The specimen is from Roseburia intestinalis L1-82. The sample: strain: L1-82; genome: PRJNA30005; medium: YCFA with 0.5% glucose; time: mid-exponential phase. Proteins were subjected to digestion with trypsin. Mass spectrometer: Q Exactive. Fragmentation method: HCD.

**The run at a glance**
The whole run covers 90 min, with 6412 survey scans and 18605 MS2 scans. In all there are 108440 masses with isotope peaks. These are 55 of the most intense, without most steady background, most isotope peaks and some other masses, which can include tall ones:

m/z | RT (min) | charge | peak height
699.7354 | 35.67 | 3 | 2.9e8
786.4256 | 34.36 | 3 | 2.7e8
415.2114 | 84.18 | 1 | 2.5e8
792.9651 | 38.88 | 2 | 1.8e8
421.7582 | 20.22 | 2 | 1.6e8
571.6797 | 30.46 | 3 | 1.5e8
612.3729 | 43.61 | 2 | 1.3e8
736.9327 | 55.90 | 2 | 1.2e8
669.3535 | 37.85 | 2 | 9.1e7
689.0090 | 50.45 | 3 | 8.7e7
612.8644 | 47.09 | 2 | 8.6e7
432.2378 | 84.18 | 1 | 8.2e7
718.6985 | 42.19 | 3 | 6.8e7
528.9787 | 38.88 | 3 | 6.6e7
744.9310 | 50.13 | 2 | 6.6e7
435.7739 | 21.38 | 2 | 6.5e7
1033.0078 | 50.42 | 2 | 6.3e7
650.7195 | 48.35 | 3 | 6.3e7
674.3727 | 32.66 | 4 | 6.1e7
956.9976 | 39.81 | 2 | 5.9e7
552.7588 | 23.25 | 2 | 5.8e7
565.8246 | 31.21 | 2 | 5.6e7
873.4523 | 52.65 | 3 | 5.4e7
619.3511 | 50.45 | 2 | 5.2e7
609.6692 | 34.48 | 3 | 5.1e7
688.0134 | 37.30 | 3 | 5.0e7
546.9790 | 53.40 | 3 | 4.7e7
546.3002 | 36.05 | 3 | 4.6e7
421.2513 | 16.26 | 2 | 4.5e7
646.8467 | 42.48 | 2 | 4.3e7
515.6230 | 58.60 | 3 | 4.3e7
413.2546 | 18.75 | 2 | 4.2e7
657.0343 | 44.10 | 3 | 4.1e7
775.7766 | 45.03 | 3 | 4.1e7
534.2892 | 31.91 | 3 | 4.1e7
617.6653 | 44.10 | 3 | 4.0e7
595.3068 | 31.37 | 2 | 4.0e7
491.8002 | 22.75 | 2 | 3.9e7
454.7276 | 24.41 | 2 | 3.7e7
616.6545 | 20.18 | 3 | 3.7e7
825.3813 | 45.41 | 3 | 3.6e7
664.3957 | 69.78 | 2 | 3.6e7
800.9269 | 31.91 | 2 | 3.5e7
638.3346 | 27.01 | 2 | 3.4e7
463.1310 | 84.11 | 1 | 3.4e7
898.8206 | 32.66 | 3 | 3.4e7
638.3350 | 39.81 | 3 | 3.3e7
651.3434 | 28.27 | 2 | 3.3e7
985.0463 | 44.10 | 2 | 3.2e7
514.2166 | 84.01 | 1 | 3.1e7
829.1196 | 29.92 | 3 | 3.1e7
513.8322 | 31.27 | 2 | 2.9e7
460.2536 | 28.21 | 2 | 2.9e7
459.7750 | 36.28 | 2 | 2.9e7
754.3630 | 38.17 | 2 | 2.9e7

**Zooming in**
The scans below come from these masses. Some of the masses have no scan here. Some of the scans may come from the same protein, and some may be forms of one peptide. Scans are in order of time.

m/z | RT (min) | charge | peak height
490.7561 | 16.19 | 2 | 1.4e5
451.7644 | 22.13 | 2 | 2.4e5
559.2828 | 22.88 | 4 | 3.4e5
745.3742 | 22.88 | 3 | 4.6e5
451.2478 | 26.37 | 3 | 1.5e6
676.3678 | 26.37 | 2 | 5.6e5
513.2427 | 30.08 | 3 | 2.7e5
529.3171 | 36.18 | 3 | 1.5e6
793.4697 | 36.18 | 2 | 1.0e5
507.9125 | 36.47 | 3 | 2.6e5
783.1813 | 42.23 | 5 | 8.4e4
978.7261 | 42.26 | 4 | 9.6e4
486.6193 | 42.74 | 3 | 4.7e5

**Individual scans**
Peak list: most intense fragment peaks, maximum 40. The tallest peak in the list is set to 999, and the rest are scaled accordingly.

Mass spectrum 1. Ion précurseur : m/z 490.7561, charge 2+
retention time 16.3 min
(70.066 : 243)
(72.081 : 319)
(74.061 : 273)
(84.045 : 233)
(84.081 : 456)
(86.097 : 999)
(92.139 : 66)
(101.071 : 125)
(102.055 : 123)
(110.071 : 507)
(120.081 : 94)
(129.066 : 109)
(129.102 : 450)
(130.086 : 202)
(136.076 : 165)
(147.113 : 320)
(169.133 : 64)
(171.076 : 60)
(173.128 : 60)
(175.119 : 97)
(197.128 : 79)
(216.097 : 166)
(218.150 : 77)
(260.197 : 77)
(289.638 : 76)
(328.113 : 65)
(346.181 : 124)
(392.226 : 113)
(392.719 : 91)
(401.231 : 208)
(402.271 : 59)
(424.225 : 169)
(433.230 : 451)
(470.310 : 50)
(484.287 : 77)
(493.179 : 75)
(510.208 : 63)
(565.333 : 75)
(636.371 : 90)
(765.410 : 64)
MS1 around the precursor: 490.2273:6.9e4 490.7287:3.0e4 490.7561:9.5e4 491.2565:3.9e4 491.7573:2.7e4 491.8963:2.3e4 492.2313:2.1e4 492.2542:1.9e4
Peak labels: [(147.11, "y1 +K"), (218.15, "y2 +A"), (402.27, "y4 +AL"), (565.33, "y5 +Y"), (636.37, "y6 +A"), (765.41, "y7 +E"), (216.10, "b2 +TN"), (129.10, "y1-H2O"), (130.09, "y1-NH3"), (328.11, "b3-NH3"), (74.06, "a1"), (84.05, "imm(E-H2O)"), (84.08, "imm(K-NH3)"), (86.10, "imm(L/I)"), (102.06, "imm(E)"), (136.08, "imm(Y)")]
Hits: {"TNEAYALAK": "confident"}

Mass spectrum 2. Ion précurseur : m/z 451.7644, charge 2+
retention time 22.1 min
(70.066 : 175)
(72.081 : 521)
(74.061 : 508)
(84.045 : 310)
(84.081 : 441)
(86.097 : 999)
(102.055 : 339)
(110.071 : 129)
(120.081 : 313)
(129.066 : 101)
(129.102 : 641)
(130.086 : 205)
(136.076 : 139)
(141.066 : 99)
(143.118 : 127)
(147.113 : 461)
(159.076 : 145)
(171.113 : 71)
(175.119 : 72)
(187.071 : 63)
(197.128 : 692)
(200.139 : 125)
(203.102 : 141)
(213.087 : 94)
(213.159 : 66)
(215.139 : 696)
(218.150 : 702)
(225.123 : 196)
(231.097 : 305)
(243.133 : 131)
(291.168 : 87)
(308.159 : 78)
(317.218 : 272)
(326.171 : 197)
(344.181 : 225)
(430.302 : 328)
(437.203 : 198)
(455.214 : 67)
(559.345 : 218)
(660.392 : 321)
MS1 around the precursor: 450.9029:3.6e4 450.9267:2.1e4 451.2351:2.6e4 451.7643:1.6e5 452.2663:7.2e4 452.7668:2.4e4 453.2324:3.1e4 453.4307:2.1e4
Peak labels: [(147.11, "y1 +K"), (218.15, "y2 +A"), (317.22, "y3 +V"), (430.30, "y4 +L"), (559.35, "y5 +E"), (660.39, "y6 +T"), (243.13, "b2 +EL"), (344.18, "b3 +T"), (129.10, "y1-H2O"), (130.09, "y1-NH3"), (200.14, "y2-H2O"), (225.12, "b2-H2O"), (326.17, "b3-H2O"), (455.21, "b4-H2O"), (102.06, "a1"), (215.14, "a2"), (143.12, "int. VA-CO"), (171.11, "int. VA"), (203.10, "int. TE-CO"), (213.09, "int. TE-H2O"), (213.16, "int. LV"), (231.10, "int. TE"), (72.08, "imm(V)"), (74.06, "imm(T)"), (84.05, "imm(E-H2O)"), (84.08, "imm(K-NH3)"), (86.10, "imm(L/I)")]
Hits: {"ELTELVAK": "confident"}

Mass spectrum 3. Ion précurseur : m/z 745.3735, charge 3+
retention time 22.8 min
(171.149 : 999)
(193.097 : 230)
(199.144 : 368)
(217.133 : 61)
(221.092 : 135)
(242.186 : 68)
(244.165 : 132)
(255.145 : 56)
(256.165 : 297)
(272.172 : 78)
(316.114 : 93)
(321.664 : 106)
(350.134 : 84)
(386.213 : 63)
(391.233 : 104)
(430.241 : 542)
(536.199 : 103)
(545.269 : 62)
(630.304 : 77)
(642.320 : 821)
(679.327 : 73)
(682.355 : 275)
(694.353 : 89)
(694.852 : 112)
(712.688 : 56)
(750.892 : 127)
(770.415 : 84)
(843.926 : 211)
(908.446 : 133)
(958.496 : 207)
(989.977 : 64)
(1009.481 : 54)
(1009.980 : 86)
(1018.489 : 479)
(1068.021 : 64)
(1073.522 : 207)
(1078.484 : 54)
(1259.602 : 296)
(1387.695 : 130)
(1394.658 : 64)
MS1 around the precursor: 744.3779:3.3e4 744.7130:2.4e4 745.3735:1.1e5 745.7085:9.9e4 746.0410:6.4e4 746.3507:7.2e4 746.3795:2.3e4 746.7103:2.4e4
Peak labels: [(272.17, "y2 +PR"), (430.24, "y4 +GT"), (545.27, "y5 +D"), (642.32, "y6 +P"), (321.66, "y6++"), (770.42, "y7 +K"), (958.50, "y9 +ST"), (1073.52, "y10 +D"), (1259.60, "y11 +W"), (630.30, "y11++"), (1387.70, "y12 +K"), (694.35, "y12++"), (750.89, "y13++ +I"), (843.93, "y15++ +GE"), (908.45, "y16++ +E"), (989.98, "y17++ +Y"), (1018.49, "y18++ +G"), (679.33, "y18+++"), (1068.02, "y19++ +V"), (199.14, "b2 +VV"), (256.17, "b3 +G"), (255.15, "y2-NH3"), (1009.48, "y18-H2O++"), (1009.98, "y18-NH3++"), (171.15, "a2"), (193.10, "int. GY-CO"), (221.09, "int. GY"), (242.19, "int. IK"), (316.11, "int. EGE"), (350.13, "int. GYE"), (694.85, "y12++ isotope")]
Hits: {"VVGYEGEIKWDSTKPDGTPR": "confident"}

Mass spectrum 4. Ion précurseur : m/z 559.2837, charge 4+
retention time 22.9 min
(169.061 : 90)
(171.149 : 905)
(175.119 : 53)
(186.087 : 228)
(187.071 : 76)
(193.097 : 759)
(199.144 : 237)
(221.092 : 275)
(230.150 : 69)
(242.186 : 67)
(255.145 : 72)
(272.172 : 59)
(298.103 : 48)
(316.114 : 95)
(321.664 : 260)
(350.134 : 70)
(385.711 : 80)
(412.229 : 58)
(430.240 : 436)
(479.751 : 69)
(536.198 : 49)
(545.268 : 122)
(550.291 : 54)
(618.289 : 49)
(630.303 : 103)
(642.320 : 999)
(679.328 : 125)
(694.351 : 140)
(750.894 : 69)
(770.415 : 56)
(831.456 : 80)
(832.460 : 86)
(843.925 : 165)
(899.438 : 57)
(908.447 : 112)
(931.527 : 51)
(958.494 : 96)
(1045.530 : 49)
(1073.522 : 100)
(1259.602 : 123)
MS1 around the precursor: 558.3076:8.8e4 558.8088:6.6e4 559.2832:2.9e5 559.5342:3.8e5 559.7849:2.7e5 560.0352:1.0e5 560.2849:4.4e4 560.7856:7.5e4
The same neutral mass as scan 3, at another charge and at about the same time. Shared peaks include that scan's y10, y11, y11++, y12++, y13++, y15++, y16++ and y18+++.
Peak labels: [(175.12, "y1 +R"), (272.17, "y2 +P"), (430.24, "y4 +GT"), (545.27, "y5 +D"), (642.32, "y6 +P"), (321.66, "y6++"), (770.42, "y7 +K"), (385.71, "y7++"), (958.49, "y9 +ST"), (479.75, "y9++"), (1073.52, "y10 +D"), (1259.60, "y11 +W"), (630.30, "y11++"), (694.35, "y12++ +K"), (750.89, "y13++ +I"), (843.93, "y15++ +GE"), (908.45, "y16++ +E"), (679.33, "y18+++ +GY"), (199.14, "b2 +VV"), (255.15, "y2-NH3"), (412.23, "y4-H2O"), (899.44, "y16-H2O++"), (171.15, "a2"), (169.06, "int. EG-H2O"), (187.07, "int. EG"), (193.10, "int. GY-CO"), (221.09, "int. GY"), (230.15, "int. TK"), (242.19, "int. IK"), (298.10, "int. EGE-H2O"), (316.11, "int. EGE"), (350.13, "int. GYE")]
Hits: {"VVGYEGEIKWDSTKPDGTPR": "confident"}

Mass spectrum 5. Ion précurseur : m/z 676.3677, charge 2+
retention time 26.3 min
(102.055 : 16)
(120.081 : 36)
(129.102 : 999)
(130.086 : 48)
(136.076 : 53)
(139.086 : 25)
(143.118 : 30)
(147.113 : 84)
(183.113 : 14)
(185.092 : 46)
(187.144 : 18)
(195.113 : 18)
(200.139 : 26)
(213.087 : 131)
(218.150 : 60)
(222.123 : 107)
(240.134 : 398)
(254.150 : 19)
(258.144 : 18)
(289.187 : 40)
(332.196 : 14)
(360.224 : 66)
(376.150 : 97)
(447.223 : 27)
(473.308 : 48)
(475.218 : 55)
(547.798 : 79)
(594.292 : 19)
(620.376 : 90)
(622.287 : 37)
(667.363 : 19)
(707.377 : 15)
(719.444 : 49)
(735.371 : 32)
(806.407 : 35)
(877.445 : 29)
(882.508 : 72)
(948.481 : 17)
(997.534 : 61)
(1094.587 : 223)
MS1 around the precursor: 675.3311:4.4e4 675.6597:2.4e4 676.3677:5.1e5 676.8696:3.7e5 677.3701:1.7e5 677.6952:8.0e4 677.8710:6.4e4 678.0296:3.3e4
Peak labels: [(147.11, "y1 +K"), (218.15, "y2 +A"), (289.19, "y3 +A"), (360.22, "y4 +A"), (473.31, "y5 +L"), (620.38, "y6 +F"), (719.44, "y7 +V"), (882.51, "y8 +Y"), (997.53, "y9 +D"), (1094.59, "y10 +P"), (547.80, "y10++"), (258.14, "b2 +EK"), (129.10, "y1-H2O"), (130.09, "y1-NH3"), (200.14, "y2-H2O"), (240.13, "b2-H2O"), (102.06, "a1"), (667.36, "precursor-H2O++"), (185.09, "int. PD-CO"), (213.09, "int. PD"), (332.20, "int. FLA"), (376.15, "int. PDY"), (475.22, "int. PDYV"), (622.29, "int. PDYVF"), (735.37, "int. PDYVFL"), (120.08, "imm(F)"), (136.08, "imm(Y)")]
Hits: {"EKPDYVFLAAAK": "confident"}

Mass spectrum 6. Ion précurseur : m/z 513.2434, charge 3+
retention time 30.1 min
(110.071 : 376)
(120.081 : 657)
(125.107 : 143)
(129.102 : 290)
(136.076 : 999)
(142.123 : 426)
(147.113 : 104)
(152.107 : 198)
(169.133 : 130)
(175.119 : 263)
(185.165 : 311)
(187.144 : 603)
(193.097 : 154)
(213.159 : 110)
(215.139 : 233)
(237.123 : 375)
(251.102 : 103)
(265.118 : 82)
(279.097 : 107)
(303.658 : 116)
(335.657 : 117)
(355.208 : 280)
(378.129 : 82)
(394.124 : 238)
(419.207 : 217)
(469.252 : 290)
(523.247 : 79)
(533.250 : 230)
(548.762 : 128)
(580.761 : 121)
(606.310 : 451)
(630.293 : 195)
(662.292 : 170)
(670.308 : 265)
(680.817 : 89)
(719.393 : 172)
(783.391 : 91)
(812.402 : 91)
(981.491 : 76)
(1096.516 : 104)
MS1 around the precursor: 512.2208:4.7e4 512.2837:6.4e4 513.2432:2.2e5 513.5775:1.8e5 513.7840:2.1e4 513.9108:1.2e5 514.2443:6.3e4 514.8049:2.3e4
Peak labels: [(175.12, "y1 +R"), (419.21, "y3 +PM(ox)"), (533.25, "y4 +N"), (670.31, "y5 +H"), (335.66, "y5++"), (783.39, "y6 +L"), (523.25, "y8++ +DF"), (580.76, "y9++ +D"), (662.29, "y10++ +Y"), (215.14, "b2 +LT"), (355.21, "y3-CH4SO"), (469.25, "y4-CH4SO"), (606.31, "y5-CH4SO"), (303.66, "y5-CH4SO++"), (719.39, "y6-CH4SO"), (981.49, "y8-CH4SO"), (1096.52, "y9-CH4SO"), (548.76, "y9-CH4SO++"), (630.29, "y10-CH4SO++"), (187.14, "a2"), (237.12, "int. TY-CO"), (251.10, "int. YD-CO"), (265.12, "int. TY"), (279.10, "int. YD"), (378.13, "int. DDF"), (394.12, "int. YDD"), (110.07, "imm(H)"), (120.08, "imm(F)"), (136.08, "imm(Y)")]
Hits: {"LTYDDFLHNPM(ox)R": "confident"}

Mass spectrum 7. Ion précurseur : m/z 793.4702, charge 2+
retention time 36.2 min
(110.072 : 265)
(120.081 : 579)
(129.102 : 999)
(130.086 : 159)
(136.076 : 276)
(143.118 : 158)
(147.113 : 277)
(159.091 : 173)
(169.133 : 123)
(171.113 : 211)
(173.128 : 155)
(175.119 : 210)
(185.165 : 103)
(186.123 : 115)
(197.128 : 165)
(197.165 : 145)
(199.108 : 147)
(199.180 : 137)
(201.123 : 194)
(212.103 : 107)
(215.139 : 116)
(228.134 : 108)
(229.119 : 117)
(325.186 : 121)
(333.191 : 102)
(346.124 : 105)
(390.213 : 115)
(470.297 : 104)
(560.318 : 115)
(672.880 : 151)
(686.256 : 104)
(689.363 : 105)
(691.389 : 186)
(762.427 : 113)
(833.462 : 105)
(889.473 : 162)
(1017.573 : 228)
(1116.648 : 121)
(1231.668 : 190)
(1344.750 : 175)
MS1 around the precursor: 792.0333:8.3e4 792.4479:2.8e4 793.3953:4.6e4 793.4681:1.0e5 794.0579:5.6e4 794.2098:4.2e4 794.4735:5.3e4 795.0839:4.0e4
Peak labels: [(147.11, "y1 +K"), (333.19, "y2 +W"), (390.21, "y3 +G"), (560.32, "y5 +GL"), (689.36, "y6 +E"), (1017.57, "y9 +SKL"), (1116.65, "y10 +V"), (1231.67, "y11 +D"), (1344.75, "y12 +L"), (672.88, "y12++"), (470.30, "b4"), (129.10, "y1-H2O"), (130.09, "y1-NH3"), (228.13, "int. GLG"), (159.09, "imm(W)")]
Hits: {"KLLDVSKLEGLGWK": "confident"}

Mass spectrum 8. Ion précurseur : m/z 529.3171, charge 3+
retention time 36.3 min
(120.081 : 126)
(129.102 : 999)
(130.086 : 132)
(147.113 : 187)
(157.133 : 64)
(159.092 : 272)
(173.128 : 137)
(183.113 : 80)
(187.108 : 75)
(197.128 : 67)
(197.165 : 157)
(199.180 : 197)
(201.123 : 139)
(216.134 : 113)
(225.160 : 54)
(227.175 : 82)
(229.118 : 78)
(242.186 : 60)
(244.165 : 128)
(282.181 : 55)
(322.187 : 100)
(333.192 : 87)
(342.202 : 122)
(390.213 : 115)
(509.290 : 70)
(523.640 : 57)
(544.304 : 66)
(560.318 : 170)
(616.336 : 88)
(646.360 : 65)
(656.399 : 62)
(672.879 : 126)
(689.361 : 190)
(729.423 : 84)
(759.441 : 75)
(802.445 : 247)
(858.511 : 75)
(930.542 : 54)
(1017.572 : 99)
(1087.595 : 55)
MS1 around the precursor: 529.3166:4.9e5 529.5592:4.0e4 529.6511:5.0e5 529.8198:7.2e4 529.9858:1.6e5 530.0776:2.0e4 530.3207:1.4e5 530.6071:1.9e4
The same neutral mass as scan 7, in a different charge state and at about the same time. Recurring here: scan 7's y1, y2, y3, y5, y6, y9 and y12++.
Peak labels: [(147.11, "y1 +K"), (333.19, "y2 +W"), (390.21, "y3 +G"), (560.32, "y5 +GL"), (689.36, "y6 +E"), (802.45, "y7 +L"), (930.54, "y8 +K"), (1017.57, "y9 +S"), (509.29, "y9++"), (616.34, "y11++ +DV"), (672.88, "y12++ +L"), (729.42, "y13++ +L"), (242.19, "b2 +KL"), (656.40, "b6"), (129.10, "y1-H2O"), (130.09, "y1-NH3"), (225.16, "b2-NH3"), (523.64, "precursor-NH3+++"), (187.11, "int. VS"), (199.18, "int. LL-CO"), (201.12, "int. LD-CO"), (216.13, "int. SK"), (227.18, "int. LL"), (229.12, "int. LD"), (342.20, "int. LLD"), (159.09, "imm(W)")]
Hits: {"KLLDVSKLEGLGWK": "confident"}

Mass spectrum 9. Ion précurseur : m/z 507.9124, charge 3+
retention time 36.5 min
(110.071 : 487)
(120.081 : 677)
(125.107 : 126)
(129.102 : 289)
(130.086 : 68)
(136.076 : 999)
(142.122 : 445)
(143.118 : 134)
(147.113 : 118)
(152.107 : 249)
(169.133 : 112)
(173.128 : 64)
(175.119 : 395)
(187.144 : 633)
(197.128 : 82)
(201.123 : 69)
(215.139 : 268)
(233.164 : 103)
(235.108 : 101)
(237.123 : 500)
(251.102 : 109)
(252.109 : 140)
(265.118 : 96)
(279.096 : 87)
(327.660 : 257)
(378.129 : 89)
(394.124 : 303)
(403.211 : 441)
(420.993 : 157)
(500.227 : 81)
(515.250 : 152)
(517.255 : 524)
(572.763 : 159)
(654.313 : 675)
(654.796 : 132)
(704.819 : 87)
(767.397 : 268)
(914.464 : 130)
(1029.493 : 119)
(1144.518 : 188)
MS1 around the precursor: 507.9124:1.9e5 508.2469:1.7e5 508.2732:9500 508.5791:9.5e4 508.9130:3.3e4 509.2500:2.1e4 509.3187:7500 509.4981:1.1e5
Relative to scan 6, this peptide measures about 15.99 Da lighter. Recurring here: that scan's b2 and y1. Moved by the same mass, divided by the ion's charge: scan 6's y3 to 403.21, y4 to 517.26, y5 to 654.31, y5++ to 327.66, y6 to 767.40.
Peak labels: [(175.12, "y1 +R"), (403.21, "y3 +PM"), (517.26, "y4 +N"), (654.31, "y5 +H"), (327.66, "y5++"), (767.40, "y6 +L"), (914.46, "y7 +F"), (1029.49, "y8 +D"), (515.25, "y8++"), (1144.52, "y9 +D"), (572.76, "y9++"), (704.82, "y11++ +TY"), (215.14, "b2 +LT"), (500.23, "y4-NH3"), (197.13, "b2-H2O"), (187.14, "a2"), (237.12, "int. TY-CO"), (251.10, "int. YD-CO"), (252.11, "int. HN"), (265.12, "int. TY"), (279.10, "int. YD"), (378.13, "int. DDF"), (394.12, "int. YDD"), (110.07, "imm(H)"), (120.08, "imm(F)"), (136.08, "imm(Y)")]
Hits: {"LTYDDFLHNPMR": "confident"}

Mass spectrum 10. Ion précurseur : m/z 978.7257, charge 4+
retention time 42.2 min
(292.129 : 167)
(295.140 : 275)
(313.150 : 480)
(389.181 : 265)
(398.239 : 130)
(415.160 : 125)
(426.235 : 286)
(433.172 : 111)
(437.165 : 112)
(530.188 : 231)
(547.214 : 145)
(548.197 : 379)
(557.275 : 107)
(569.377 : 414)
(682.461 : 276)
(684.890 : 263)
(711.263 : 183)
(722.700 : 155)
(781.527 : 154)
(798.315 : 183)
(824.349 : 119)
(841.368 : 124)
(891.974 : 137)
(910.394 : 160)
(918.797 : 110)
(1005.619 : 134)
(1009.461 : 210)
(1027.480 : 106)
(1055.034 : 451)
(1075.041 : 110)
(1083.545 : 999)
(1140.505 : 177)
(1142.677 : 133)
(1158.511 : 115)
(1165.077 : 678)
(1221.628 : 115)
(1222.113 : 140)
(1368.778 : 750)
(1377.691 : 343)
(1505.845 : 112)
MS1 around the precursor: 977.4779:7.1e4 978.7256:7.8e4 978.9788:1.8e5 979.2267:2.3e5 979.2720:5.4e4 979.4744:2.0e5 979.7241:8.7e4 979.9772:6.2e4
Peak labels: [(569.38, "y5"), (682.46, "y6 +L"), (781.53, "y7 +V"), (1005.62, "y9 +SH"), (1142.68, "y10 +H"), (1368.78, "y12 +PE"), (684.89, "y12++"), (1505.85, "y13 +H"), (891.97, "y15++ +NY"), (1055.03, "y18++ +PND"), (1083.55, "y19++ +G"), (722.70, "y19+++"), (1165.08, "y20++ +Y"), (1221.63, "y21++ +L"), (1377.69, "y24++ +PTN"), (918.80, "y24+++"), (292.13, "b2 +QY"), (841.37, "b7"), (1027.48, "b9 +SV"), (1158.51, "b10 +M"), (1075.04, "y19-NH3++"), (433.17, "b4-NH3"), (547.21, "b5-H2O"), (548.20, "b5-NH3"), (711.26, "b6-NH3"), (824.35, "b7-NH3"), (910.39, "b8-H2O"), (1009.46, "b9-H2O"), (1140.51, "b10-H2O"), (295.14, "int. PTN-H2O"), (313.15, "int. PTN"), (426.24, "int. PTNL"), (437.17, "int. YGTD")]
Hits: {"QYGTDYISVMPTNLYGPNDNYHPEHSHVLPALIR": "probable"}

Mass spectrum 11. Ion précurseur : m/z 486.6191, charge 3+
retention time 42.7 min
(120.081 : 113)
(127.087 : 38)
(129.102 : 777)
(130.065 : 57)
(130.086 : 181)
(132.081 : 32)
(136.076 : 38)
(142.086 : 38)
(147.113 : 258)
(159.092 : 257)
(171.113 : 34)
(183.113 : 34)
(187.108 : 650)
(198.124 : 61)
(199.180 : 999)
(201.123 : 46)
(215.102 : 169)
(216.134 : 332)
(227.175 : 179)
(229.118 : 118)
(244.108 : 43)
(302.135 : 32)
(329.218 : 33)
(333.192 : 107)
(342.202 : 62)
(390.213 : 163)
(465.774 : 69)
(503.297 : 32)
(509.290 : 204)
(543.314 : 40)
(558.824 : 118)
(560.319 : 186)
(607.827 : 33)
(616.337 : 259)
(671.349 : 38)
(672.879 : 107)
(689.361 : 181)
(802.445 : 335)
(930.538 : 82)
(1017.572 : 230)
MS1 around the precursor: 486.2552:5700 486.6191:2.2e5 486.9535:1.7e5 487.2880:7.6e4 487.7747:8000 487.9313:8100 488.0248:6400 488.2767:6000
Against scan 7, this peptide measures about 128.09 Da lighter. Recurring here: that scan's y1, y2, y3, y5, y6, y9 and y12++. Shifted by that mass: scan 7's b4 to 342.20 (b3 here).
Peak labels: [(147.11, "y1 +K"), (333.19, "y2 +W"), (390.21, "y3 +G"), (503.30, "y4 +L"), (560.32, "y5 +G"), (689.36, "y6 +E"), (802.45, "y7 +L"), (930.54, "y8 +K"), (465.77, "y8++"), (1017.57, "y9 +S"), (509.29, "y9++"), (558.82, "y10++ +V"), (616.34, "y11++ +D"), (672.88, "y12++ +L"), (227.18, "b2 +LL"), (342.20, "b3 +D"), (129.10, "y1-H2O"), (130.09, "y1-NH3"), (671.35, "y6-H2O"), (607.83, "y11-NH3++"), (199.18, "a2"), (171.11, "int. GL"), (187.11, "int. VS"), (198.12, "int. SK-H2O"), (201.12, "int. LD-CO"), (215.10, "int. DV"), (216.13, "int. SK"), (229.12, "int. LD"), (244.11, "int. GW"), (302.14, "int. DVS"), (329.22, "int. SKL"), (159.09, "imm(W)")]
Hits: {"LLDVSKLEGLGWK": "confident"}

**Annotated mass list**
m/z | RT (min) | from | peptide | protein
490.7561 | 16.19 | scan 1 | TNEAYALAK | fcl
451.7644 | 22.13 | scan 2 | ELTELVAK | fcl
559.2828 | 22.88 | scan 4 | VVGYEGEIKWDSTKPDGTPR | fcl
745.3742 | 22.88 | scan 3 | VVGYEGEIKWDSTKPDGTPR | fcl
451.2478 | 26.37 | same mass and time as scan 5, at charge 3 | EKPDYVFLAAAK | fcl
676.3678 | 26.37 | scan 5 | EKPDYVFLAAAK | fcl
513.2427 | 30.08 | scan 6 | LTYDDFLHNPM(ox)R | fcl
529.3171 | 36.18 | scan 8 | KLLDVSKLEGLGWK | fcl
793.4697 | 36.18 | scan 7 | KLLDVSKLEGLGWK | fcl
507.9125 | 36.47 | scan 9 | LTYDDFLHNPMR | fcl
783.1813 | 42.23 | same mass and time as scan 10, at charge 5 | QYGTDYISVMPTNLYGPNDNYHPEHSHVLPALIR | fcl
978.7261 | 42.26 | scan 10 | QYGTDYISVMPTNLYGPNDNYHPEHSHVLPALIR | fcl
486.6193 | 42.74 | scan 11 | LLDVSKLEGLGWK | fcl

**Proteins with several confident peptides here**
- Scans 1, 2, 3, 4, 5, 6, 7, 8, 9, 10 and 11: 8 peptides of GDP-L-fucose synthase (fcl, C7G786). These scans cover residues 60-71, 138-146, 159-192, 252-293 and 304-315 of its 318 residues.